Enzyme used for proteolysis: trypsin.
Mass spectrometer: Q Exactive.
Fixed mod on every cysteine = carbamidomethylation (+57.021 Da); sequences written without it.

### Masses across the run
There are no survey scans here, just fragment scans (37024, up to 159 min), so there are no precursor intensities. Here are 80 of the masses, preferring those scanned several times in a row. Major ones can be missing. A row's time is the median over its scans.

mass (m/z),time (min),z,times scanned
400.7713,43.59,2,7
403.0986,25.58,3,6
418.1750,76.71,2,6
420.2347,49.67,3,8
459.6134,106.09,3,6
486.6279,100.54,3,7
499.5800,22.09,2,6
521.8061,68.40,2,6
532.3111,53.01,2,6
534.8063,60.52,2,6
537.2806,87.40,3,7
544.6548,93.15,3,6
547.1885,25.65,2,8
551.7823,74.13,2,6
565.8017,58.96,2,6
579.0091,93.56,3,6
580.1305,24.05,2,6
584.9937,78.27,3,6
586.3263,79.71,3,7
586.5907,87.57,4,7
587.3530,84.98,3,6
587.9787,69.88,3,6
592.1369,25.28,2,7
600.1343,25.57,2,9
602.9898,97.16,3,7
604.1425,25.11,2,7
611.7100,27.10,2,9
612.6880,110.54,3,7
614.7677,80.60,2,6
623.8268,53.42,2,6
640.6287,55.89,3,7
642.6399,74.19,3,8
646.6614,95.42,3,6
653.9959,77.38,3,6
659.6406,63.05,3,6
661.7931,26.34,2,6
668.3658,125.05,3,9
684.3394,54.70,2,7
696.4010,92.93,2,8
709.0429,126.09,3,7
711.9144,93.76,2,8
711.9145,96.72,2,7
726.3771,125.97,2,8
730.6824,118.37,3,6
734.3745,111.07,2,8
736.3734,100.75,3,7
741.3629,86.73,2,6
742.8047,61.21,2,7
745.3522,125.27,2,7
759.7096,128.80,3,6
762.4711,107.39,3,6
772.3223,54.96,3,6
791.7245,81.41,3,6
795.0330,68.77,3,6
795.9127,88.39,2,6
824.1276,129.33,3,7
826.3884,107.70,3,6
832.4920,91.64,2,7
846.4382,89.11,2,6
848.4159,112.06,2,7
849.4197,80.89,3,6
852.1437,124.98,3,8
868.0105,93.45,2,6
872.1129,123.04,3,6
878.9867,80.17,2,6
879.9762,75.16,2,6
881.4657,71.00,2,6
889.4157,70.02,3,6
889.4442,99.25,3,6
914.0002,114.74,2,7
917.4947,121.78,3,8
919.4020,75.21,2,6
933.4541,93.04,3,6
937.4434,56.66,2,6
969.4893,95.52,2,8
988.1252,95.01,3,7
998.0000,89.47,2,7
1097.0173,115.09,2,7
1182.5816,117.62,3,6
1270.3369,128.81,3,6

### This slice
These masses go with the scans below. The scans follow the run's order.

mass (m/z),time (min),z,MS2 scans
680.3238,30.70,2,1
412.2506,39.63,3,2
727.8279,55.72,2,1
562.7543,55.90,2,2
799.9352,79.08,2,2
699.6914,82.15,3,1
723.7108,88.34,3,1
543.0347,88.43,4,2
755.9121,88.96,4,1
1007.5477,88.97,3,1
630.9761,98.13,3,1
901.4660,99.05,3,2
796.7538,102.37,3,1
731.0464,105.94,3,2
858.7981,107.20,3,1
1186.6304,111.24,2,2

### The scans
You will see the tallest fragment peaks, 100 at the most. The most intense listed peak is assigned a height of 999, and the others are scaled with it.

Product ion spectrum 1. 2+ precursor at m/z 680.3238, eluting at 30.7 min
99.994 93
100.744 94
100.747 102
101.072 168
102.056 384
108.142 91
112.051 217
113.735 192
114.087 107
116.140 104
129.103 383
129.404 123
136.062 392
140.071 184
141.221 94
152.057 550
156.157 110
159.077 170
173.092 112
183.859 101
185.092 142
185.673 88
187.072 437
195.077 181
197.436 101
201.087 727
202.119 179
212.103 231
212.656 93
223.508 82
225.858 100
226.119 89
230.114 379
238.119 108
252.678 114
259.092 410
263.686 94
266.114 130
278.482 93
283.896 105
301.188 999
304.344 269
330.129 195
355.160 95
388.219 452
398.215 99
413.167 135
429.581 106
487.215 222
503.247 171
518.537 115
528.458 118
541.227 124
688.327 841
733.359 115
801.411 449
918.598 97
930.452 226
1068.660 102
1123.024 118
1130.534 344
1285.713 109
Peptide call: QTAEEIGQDSPGK (very strong, 99%)
Annotated peaks: 301.188 [y3], 688.327 [y7], 388.219 [y4], 801.411 [y8], 102.056 [imm. E], 129.103 [y1-H2O], 230.114 [b2], 1130.534 [y11], 212.103 [b2-H2O], 930.452 [y9], 330.129 [int. AEE], 202.119 [a2], 503.247 [y5], 101.072 [a1], 413.167 [b4-NH3], 541.227 [b5-H2O]

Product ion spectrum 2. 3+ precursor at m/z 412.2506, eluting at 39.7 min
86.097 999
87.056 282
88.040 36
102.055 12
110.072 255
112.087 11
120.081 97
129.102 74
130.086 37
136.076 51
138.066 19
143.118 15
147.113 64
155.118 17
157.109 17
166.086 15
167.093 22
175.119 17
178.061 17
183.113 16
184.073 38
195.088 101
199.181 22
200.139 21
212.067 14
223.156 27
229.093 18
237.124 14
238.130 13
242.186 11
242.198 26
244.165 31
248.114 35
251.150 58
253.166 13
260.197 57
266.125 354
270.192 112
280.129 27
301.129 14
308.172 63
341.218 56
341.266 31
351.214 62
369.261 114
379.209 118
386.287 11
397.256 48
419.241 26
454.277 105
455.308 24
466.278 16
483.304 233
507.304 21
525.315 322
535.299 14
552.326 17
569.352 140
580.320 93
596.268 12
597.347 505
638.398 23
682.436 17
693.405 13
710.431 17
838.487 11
Peptide call: RLVNNIAGHLK (very strong, 99%)
Annotated peaks: 86.097 [imm. L/I], 597.347 [b5], 266.125 [int. AGH], 525.315 [y5], 87.056 [imm. N], 110.072 [imm. H], 483.304 [b4], 569.352 [a5], 379.209 [int. IAGH], 369.261 [b3], 270.192 [b2], 454.277 [y4], 195.088 [int. GH], 580.320 [b5-NH3], 129.102 [y1-H2O], 147.113 [y1], 308.172 [int. GHL], 251.150 [int. HL], 260.197 [y2], 397.256 [y3], 130.086 [y1-NH3], 341.266 [a3], 223.156 [int. HL-CO], 242.198 [a2], 455.308 [a4], 638.398 [y6], 167.093 [int. GH-CO], 229.093 [int. NN], 710.431 [b6], 682.436 [a6], 466.278 [b4-NH3], 693.405 [b6-NH3], 253.166 [b2-NH3], 242.186 [y2-H2O], 112.087 [imm. R-NH3], 838.487 [b8]

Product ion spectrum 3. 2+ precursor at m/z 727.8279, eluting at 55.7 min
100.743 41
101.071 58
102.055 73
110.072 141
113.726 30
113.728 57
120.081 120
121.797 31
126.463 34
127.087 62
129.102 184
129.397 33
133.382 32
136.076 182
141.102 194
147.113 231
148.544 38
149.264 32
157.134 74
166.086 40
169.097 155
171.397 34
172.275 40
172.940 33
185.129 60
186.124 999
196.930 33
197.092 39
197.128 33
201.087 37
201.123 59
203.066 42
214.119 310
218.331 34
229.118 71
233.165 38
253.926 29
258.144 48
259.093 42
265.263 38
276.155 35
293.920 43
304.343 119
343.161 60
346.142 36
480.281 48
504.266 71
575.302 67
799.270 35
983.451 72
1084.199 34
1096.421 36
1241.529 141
Peptide call: NVEEMNYADIEK (very strong, 99%)
Annotated peaks: 186.124 [a2], 214.119 [b2], 147.113 [y1], 129.102 [y1-H2O], 136.076 [imm. Y], 1241.529 [y10], 102.055 [imm. E], 983.451 [y8], 229.118 [int. VE], 504.266 [y4], 575.302 [y5], 343.161 [b3], 201.123 [int. VE-CO], 258.144 [y2-H2O], 259.093 [int. EE], 197.092 [b2-NH3], 276.155 [y2]

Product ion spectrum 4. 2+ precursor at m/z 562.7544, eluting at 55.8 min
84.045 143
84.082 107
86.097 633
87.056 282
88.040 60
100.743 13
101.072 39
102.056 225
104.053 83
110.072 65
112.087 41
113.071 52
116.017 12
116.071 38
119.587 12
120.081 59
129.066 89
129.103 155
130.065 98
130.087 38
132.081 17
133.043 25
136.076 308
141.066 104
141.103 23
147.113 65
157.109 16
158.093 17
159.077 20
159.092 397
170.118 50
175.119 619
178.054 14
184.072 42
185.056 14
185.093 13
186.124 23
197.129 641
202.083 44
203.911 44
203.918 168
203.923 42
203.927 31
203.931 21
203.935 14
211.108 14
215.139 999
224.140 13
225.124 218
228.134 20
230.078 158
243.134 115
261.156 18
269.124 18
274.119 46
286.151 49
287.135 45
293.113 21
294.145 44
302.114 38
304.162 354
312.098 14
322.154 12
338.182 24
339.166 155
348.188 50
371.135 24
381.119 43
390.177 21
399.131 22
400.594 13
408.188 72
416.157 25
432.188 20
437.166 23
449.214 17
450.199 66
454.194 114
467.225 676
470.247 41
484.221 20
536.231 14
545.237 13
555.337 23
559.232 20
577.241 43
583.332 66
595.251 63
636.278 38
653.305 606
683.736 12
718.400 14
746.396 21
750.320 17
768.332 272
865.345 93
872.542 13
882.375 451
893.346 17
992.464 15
Peptide call: ELNDWYER (very strong, 99%)
Annotated peaks: 215.139 [a2], 467.225 [y3], 86.097 [imm. L/I], 175.119 [y1], 653.305 [y4], 882.375 [y6], 159.092 [imm. W], 304.162 [y2], 136.076 [imm. Y], 87.056 [imm. N], 768.332 [y5], 102.056 [a1], 225.124 [b2-H2O], 230.078 [int. ND], 339.166 [b3-H2O], 84.045 [imm. E-H2O], 243.134 [b2], 454.194 [b4-H2O], 865.345 [y6-NH3], 450.199 [y3-NH3], 88.040 [imm. D], 286.151 [y2-H2O], 274.119 [int. DW-CO], 287.135 [y2-NH3], 202.083 [int. ND-CO], 112.087 [imm. R-NH3], 302.114 [int. DW], 636.278 [y4-NH3], 416.157 [int. NDW], 293.113 [int. YE], 228.134 [int. LN], 449.214 [y3-H2O], 158.093 [y1-NH3], 750.320 [y5-H2O], 157.109 [y1-H2O]

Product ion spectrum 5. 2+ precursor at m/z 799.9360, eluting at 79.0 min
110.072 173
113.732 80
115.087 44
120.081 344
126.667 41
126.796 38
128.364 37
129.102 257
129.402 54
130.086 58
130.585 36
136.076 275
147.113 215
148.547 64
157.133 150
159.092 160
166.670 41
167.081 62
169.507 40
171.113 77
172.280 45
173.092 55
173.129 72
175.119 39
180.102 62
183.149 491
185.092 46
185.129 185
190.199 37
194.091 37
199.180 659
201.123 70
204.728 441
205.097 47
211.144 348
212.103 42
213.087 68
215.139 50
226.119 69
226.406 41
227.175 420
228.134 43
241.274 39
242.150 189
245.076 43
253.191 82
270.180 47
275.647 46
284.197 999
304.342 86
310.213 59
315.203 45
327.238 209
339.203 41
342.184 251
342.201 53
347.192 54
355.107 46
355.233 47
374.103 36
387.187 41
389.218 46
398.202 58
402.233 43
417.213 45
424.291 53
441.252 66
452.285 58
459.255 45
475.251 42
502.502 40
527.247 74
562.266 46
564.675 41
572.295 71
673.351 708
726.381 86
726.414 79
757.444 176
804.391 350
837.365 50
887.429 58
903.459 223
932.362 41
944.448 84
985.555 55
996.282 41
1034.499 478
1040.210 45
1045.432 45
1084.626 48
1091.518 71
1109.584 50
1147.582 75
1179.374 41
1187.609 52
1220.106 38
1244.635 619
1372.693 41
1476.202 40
Peptide call: LLGAPIMVMPTQAEK (very strong, 99%)
Annotated peaks: 284.197 [b3], 673.351 [y6], 199.180 [a2], 1244.635 [y11], 183.149 [int. PI-CO], 1034.499 [y9], 227.175 [b2], 804.391 [y7], 211.144 [int. PI], 129.102 [y1-H2O], 342.184 [int. PIM], 903.459 [y8], 147.113 [y1], 327.238 [a4], 242.150 [int. LGA], 171.113 [int. LG], 1147.582 [y10], 527.247 [int. PTQAE], 572.295 [int. PIMVM], 226.119 [int. GAP], 441.252 [int. PIMV], 398.202 [int. PTQA], 130.086 [y1-NH3], 452.285 [b5], 347.192 [y3], 424.291 [a5], 355.233 [b4], 475.251 [y4], 339.203 [int. LGAP], 1372.693 [y13]

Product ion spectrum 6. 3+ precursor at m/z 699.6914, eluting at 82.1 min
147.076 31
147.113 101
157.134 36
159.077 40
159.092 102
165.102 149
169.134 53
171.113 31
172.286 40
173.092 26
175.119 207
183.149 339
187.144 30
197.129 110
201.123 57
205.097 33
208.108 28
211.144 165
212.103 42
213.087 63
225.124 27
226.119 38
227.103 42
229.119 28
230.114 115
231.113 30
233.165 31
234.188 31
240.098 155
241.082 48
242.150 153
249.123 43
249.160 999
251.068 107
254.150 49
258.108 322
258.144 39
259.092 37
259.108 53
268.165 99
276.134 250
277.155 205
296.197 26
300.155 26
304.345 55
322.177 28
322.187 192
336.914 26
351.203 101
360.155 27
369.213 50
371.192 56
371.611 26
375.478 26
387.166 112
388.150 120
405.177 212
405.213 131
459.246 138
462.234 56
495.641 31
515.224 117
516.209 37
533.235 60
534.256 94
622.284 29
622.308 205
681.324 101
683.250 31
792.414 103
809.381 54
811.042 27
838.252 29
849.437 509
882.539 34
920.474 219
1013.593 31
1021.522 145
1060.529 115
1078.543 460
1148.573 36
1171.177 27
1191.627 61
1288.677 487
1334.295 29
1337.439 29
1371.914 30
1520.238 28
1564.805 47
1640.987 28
Peptide call: YLQEFQPLGTAGGLYHFR (very strong, 99%)
Annotated peaks: 249.160 [a2], 849.437 [y7], 1288.677 [y12], 1078.543 [y10], 183.149 [int. PL-CO], 258.108 [int. QE], 276.134 [int. FQ], 920.474 [y8], 405.177 [int. QEF], 175.119 [y1], 622.308 [y4], 277.155 [b2], 322.187 [y2], 211.144 [int. PL], 240.098 [int. QE-H2O], 242.150 [int. LQ], 1021.522 [y9], 459.246 [y3], 405.213 [b3], 1060.529 [y10-H2O], 230.114 [int. GTA], 387.166 [int. QEF-H2O], 792.414 [y6], 681.324 [b5], 268.165 [int. PLG], 534.256 [b4], 1191.627 [y11], 533.235 [int. QEFQ], 371.192 [int. LQE], 809.381 [b6], 369.213 [int. PLGT], 212.103 [int. GTA-H2O], 159.077 [int. GT], 226.119 [int. QP], 171.113 [int. LG], 173.092 [int. TA]

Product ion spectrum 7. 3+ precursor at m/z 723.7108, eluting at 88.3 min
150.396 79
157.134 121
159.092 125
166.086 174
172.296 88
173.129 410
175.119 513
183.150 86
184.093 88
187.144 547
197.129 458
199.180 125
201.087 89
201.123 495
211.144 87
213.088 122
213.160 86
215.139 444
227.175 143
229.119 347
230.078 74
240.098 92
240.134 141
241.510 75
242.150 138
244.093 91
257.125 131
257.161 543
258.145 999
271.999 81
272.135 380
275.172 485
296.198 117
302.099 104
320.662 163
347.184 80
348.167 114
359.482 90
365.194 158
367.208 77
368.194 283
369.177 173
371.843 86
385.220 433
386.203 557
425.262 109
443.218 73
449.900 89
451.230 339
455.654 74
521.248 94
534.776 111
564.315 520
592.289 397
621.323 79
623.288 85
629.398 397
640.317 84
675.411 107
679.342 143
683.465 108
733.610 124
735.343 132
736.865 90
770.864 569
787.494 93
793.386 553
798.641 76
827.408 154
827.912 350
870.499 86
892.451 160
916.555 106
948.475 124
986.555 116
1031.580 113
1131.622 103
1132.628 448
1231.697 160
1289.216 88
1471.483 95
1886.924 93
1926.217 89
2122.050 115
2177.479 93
Peptide call: RDRPDISIDDLEDLLQQK (strong, 90%)
Annotated peaks: 258.145 [y2-NH3], 770.864 [b13^2], 386.203 [y3-NH3], 257.161 [y2-H2O], 275.172 [y2], 385.220 [y3-H2O], 629.398 [y5], 592.289 [b10^2], 272.135 [b2], 320.662 [b5^2], 827.408 [b14^2], 986.555 [y8], 534.776 [b9^2], 623.288 [b5-NH3], 640.317 [b5]

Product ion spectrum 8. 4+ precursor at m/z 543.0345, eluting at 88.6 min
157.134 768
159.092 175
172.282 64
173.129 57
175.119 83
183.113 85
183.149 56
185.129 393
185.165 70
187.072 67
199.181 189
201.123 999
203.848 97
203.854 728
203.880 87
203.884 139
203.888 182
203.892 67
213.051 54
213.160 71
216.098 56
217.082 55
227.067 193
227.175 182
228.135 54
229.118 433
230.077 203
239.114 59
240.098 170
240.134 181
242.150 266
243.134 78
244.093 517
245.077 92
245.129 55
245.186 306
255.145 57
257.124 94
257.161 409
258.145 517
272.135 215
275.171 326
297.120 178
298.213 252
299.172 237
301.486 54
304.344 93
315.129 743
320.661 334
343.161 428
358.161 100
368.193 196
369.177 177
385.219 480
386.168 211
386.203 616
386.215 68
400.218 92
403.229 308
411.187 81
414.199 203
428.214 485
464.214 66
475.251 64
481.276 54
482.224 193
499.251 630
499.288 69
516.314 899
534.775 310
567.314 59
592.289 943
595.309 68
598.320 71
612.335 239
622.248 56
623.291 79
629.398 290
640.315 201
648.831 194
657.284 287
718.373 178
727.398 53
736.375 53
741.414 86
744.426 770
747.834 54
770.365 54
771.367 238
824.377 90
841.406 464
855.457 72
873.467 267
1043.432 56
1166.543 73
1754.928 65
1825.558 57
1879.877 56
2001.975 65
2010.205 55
The same neutral mass as scan 7, in a different charge state and at about the same time. Recurring here: that scan's b2, b5, b5^2, b9^2, b10^2, y2 and y5.
Peptide call: RDRPDISIDDLEDLLQQK (very strong, 99%)
Annotated peaks: 592.289 [b10^2], 516.314 [y4], 744.426 [y6], 386.203 [y3-NH3], 258.145 [y2-NH3], 385.219 [y3-H2O], 257.161 [y2-H2O], 320.661 [b5^2], 275.171 [y2], 534.775 [b9^2], 403.229 [y3], 629.398 [y5], 873.467 [y7], 272.135 [b2], 640.315 [b5], 648.831 [b11^2], 358.161 [int. DLE], 623.291 [b5-NH3], 1166.543 [b10-NH3], 855.457 [y7-H2O], 499.288 [y4-NH3], 475.251 [y16^4], 727.398 [y6-NH3], 736.375 [b6-NH3]

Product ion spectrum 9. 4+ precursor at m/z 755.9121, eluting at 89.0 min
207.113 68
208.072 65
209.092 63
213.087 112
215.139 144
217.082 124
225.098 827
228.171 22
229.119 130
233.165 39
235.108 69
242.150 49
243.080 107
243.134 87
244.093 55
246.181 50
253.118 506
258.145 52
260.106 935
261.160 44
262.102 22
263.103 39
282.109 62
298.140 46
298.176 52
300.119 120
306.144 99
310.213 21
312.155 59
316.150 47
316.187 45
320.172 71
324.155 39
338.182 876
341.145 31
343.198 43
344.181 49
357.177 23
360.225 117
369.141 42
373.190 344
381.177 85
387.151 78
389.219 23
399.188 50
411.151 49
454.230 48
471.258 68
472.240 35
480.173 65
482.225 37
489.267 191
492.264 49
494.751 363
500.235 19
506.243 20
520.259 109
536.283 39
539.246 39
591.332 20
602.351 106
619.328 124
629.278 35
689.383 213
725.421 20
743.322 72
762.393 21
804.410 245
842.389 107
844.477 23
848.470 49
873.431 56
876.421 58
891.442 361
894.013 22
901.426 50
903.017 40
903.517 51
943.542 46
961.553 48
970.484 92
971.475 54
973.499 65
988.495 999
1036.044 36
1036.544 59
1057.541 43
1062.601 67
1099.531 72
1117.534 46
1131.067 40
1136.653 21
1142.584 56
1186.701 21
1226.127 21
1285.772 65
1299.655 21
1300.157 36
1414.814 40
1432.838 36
Peptide call: MQIFVKTLTGKTITLEVEPSDSIENVK (very strong, 99%)
Annotated peaks: 988.495 [y9], 260.106 [b2], 494.751 [y9^2], 891.442 [y8], 373.190 [b3], 804.410 [y7], 689.383 [y6], 489.267 [y4], 215.139 [int. TL], 229.119 [int. EV], 619.328 [b5], 300.119 [int. PSD], 360.225 [y3], 520.259 [b4], 243.080 [b2-NH3], 602.351 [y5], 970.484 [y9-H2O], 243.134 [int. LE], 387.151 [int. PSDS], 1099.531 [y10-H2O], 471.258 [y4-H2O], 1062.601 [b9], 282.109 [int. PSD-H2O], 873.431 [y8-H2O], 244.093 [int. EN], 971.475 [y9-NH3], 298.176 [int. TLT-H2O], 903.517 [b16^2+i], 246.181 [y2], 492.264 [a4], 848.470 [b7], 242.150 [int. QI], 344.181 [int. TLE], 961.553 [b8], 316.150 [int. DSI], 943.542 [b8-H2O], 1117.534 [y10], 298.140 [int. DSI-H2O], 316.187 [int. TLT], 261.160 [int. IF], 343.198 [y3-NH3], 903.017 [b16^2], 233.165 [int. IF-CO], 629.278 [int. PSDSIE], 472.240 [y4-NH3], 389.219 [int. QIF], 357.177 [int. IEN], 228.171 [y2-H2O], 894.013 [b16-H2O^2], 591.332 [a5], 500.235 [int. PSDSI]

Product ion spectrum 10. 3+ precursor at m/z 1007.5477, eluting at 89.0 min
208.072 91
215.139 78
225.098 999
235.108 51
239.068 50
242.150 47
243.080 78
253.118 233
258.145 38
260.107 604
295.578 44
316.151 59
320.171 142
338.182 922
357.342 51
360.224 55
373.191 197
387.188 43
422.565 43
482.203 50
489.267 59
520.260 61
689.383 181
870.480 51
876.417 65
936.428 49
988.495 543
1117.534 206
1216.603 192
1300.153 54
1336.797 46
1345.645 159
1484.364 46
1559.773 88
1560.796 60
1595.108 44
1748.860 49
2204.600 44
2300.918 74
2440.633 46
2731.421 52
The same neutral mass as scan 9, in a different charge state and at about the same time. The peaks in common include scan 9's b2, b3, b4, y3, y4, y6, y9 and y10.
Peptide call: MQIFVKTLTGKTITLEVEPSDSIENVK (strong, 90%)
Annotated peaks: 260.107 [b2], 988.495 [y9], 1117.534 [y10], 373.191 [b3], 1216.603 [y11], 689.383 [y6], 1345.645 [y12], 1559.773 [y14], 215.139 [int. TL], 243.080 [b2-NH3], 520.260 [b4], 316.151 [int. DSI], 489.267 [y4], 360.224 [y3], 242.150 [int. QI]

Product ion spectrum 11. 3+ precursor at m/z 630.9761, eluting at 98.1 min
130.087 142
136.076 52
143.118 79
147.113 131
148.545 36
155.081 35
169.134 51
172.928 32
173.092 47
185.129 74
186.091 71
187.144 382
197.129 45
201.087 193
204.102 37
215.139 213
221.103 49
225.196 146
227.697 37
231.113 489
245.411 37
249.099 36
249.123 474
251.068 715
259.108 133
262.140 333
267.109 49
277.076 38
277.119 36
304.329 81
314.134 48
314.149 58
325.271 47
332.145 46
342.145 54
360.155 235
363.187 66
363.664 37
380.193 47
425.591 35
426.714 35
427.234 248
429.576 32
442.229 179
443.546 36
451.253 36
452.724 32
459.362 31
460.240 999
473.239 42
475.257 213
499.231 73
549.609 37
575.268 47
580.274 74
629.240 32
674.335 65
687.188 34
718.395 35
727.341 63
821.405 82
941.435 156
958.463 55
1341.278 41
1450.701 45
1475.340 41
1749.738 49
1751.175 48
Peptide call: EFTLAEIEHFVDPTDK (very strong, 99%)
Annotated peaks: 460.240 [y4], 249.123 [a2], 187.144 [int. TL-CO], 262.140 [y2], 360.155 [b3-H2O], 215.139 [int. TL], 201.087 [int. AE], 442.229 [y4-H2O], 941.435 [y8-NH3], 130.087 [y1-NH3], 259.108 [b2-H2O], 147.113 [y1], 821.405 [y7], 185.129 [int. LA], 499.231 [int. HFVD], 363.187 [y3], 674.335 [y6], 958.463 [y8], 267.109 [int. EH], 314.134 [int. DPT], 173.092 [y3-H2O^2], 575.268 [y5], 380.193 [int. IEH], 197.129 [int. TL-H2O], 473.239 [b4-H2O], 277.119 [b2], 249.099 [int. EH-H2O]

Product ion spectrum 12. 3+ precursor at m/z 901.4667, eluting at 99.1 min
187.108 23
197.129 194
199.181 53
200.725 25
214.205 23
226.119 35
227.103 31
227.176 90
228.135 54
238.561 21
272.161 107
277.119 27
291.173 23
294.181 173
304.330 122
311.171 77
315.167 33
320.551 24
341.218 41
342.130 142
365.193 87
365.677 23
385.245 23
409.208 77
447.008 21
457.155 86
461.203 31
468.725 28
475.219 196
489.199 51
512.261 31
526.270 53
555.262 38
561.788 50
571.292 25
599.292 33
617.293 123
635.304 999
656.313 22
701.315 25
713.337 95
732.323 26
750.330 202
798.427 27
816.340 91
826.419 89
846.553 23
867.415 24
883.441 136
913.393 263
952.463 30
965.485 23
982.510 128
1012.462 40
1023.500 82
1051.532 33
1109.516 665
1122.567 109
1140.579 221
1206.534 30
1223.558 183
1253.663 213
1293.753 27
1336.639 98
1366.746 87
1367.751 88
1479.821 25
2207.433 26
Peptide call: LNHFSNLGVSALLLNPVYDPEDFK (very strong, 99%)
Annotated peaks: 635.304 [y5], 1109.516 [y9], 913.393 [y7], 1140.579 [b11], 1253.663 [b12], 750.330 [y6], 475.219 [int. PVYD], 197.129 [int. PV], 1223.558 [y10], 294.181 [y2], 342.130 [int. DPE], 883.441 [b8], 982.510 [b9], 617.293 [y5-H2O], 1122.567 [b11-H2O], 272.161 [int. SAL], 1336.639 [y11], 713.337 [b6], 227.176 [int. LL], 826.419 [b7], 1367.751 [b13+i], 365.193 [b3], 1366.746 [b13], 457.155 [int. DPED], 409.208 [y3], 311.171 [int. NPV], 228.135 [b2], 199.181 [int. LL-CO], 526.270 [b10-H2O^2], 489.199 [int. PEDF], 561.788 [b11-H2O^2], 341.218 [int. LLN], 1012.462 [y8], 555.262 [y9^2], 1051.532 [b10-H2O], 599.292 [b5], 315.167 [int. SNL], 227.103 [int. PE], 512.261 [b4], 1206.534 [y10-NH3], 798.427 [a7], 732.323 [y6-H2O], 1479.821 [b14], 701.315 [int. PVYDPE], 187.108 [int. VS], 385.245 [int. SALL], 965.485 [b9-NH3]

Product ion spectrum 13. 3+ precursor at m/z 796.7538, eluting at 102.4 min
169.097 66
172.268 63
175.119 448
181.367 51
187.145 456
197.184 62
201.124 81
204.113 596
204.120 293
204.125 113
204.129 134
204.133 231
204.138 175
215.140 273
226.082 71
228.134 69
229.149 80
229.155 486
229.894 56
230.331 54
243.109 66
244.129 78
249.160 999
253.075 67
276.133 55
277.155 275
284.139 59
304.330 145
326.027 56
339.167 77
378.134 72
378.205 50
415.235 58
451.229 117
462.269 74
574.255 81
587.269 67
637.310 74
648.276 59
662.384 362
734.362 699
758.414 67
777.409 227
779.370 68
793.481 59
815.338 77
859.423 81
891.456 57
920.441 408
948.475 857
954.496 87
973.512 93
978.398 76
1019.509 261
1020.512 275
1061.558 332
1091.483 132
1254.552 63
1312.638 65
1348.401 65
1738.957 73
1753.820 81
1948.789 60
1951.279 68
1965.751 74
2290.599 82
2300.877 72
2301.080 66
Peptide call: TITEM(ox)LPGILNQLGNDSLSSLR (strong, 90%)
Annotated peaks: 948.475 [y9], 187.145 [a2], 175.119 [y1], 662.384 [y6], 1061.558 [y10], 215.140 [b2], 777.409 [y7], 954.496 [b9-H2O], 574.255 [b5-H2O], 859.423 [b8], 462.269 [y4], 378.134 [int. TEM(ox)], 891.456 [y8]

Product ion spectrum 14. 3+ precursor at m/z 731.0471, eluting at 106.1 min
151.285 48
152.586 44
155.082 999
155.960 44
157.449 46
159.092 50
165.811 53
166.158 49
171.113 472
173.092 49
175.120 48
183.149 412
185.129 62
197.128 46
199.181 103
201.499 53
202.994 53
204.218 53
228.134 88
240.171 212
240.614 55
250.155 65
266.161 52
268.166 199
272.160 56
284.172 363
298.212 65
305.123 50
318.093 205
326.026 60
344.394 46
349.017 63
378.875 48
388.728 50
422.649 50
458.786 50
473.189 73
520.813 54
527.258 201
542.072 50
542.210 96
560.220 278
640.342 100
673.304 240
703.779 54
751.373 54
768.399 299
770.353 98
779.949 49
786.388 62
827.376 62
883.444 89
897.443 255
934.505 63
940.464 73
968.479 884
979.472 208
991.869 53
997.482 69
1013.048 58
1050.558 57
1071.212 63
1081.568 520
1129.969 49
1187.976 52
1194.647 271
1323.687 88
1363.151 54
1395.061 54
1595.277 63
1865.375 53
Peptide call: GLGPISDDLEIIAEQLNEHK (very strong, 99%)
Annotated peaks: 155.082 [int. GP], 968.479 [y8], 1081.568 [y9], 171.113 [b2], 284.172 [y2], 768.399 [y6], 1194.647 [y10], 897.443 [y7], 979.472 [b10-H2O], 318.093 [int. SDD], 527.258 [y4], 268.166 [int. LGP], 228.134 [b3], 1323.687 [y11], 473.189 [int. DDLE], 997.482 [b10], 298.212 [int. IIA], 185.129 [int. IA], 751.373 [y6-NH3], 266.161 [y2-H2O]

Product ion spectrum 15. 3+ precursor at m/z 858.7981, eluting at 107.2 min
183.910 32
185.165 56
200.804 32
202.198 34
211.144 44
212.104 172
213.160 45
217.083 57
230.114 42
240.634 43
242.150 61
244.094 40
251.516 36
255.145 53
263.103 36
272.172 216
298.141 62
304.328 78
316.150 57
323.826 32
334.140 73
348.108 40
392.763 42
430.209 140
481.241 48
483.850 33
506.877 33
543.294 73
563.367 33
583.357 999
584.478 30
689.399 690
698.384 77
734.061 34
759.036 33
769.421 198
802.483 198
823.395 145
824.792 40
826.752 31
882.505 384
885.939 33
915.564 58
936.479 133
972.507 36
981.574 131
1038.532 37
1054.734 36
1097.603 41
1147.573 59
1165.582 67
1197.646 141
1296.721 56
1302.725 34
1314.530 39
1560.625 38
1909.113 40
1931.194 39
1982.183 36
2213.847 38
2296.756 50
Peptide call: ITHEVNELTQIVTDVIADPTLPR (very strong, 99%)
Annotated peaks: 583.357 [y5], 882.505 [y8], 272.172 [y2], 769.421 [y7], 212.104 [int. TQ-H2O], 823.395 [b7], 1197.646 [y11], 936.479 [b8], 981.574 [y9], 698.384 [y6], 1165.582 [b10], 298.141 [int. VTD-H2O], 242.150 [int. QI], 1147.573 [b10-H2O], 316.150 [int. VTD], 217.083 [int. TD], 185.165 [int. IV-CO], 1296.721 [y12], 255.145 [y2-NH3], 481.241 [b4], 213.160 [int. IV], 211.144 [int. LP], 230.114 [int. TQ], 244.094 [int. NE]

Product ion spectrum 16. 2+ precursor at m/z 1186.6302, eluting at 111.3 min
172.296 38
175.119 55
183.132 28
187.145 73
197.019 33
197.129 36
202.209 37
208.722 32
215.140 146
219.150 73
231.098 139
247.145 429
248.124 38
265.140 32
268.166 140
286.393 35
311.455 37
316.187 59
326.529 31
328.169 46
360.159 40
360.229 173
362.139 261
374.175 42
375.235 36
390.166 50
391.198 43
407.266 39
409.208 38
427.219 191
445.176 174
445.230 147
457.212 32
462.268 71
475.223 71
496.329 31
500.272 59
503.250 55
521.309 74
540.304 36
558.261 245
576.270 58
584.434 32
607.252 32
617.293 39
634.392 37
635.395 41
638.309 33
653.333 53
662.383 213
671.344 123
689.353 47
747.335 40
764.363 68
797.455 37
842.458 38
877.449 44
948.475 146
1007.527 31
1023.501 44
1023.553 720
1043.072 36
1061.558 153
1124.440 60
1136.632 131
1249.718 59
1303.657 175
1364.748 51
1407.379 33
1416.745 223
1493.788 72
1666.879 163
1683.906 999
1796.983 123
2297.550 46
Against scan 13, the neutral mass is about 15.99 Da lighter. Recurring here: scan 13's b2, y1, y4, y6, y9 and y10.
Peptide call: TITEMLPGILNQLGNDSLSSLR (very strong, 99%)
Annotated peaks: 1683.906 [y16], 362.139 [int. TEM], 558.261 [b5-H2O], 1416.745 [y13], 662.383 [y6], 427.219 [b4-H2O], 1303.657 [y12], 1666.879 [y16-NH3], 1061.558 [y10], 445.230 [b4], 215.140 [b2], 948.475 [y9], 268.166 [int. LPG], 231.098 [int. TE], 1796.983 [y17], 671.344 [b6-H2O], 187.145 [a2], 462.268 [y4], 475.223 [int. ITEM], 316.187 [b3], 576.270 [b5], 175.119 [y1], 689.353 [b6], 374.175 [int. EML], 842.458 [y16^2], 375.235 [y3], 197.129 [b2-H2O]
Likely also present: VFIMDNCEDIIPEYLNFIK (2+), giving 247.145 [b2], 360.229 [b3], 407.266 [y3], 521.309 [y4], 634.392 [y5], 797.455 [y6], 1023.553 [y8], 1124.440 [b9], 1136.632 [y9], 1249.718 [y10], 1364.748 [y11], 1493.788 [y12]

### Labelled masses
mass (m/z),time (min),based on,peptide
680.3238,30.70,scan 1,QTAEEIGQDSPGK
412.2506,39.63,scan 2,RLVNNIAGHLK
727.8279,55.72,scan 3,NVEEMNYADIEK
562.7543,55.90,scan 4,ELNDWYER
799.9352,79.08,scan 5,LLGAPIMVMPTQAEK
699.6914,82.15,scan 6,YLQEFQPLGTAGGLYHFR
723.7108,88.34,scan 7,RDRPDISIDDLEDLLQQK
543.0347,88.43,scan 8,RDRPDISIDDLEDLLQQK
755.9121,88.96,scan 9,MQIFVKTLTGKTITLEVEPSDSIENVK
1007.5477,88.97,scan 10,MQIFVKTLTGKTITLEVEPSDSIENVK
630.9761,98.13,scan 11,EFTLAEIEHFVDPTDK
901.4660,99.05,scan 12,LNHFSNLGVSALLLNPVYDPEDFK
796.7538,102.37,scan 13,TITEM(ox)LPGILNQLGNDSLSSLR
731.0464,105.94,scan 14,GLGPISDDLEIIAEQLNEHK
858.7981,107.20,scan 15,ITHEVNELTQIVTDVIADPTLPR
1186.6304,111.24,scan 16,TITEMLPGILNQLGNDSLSSLR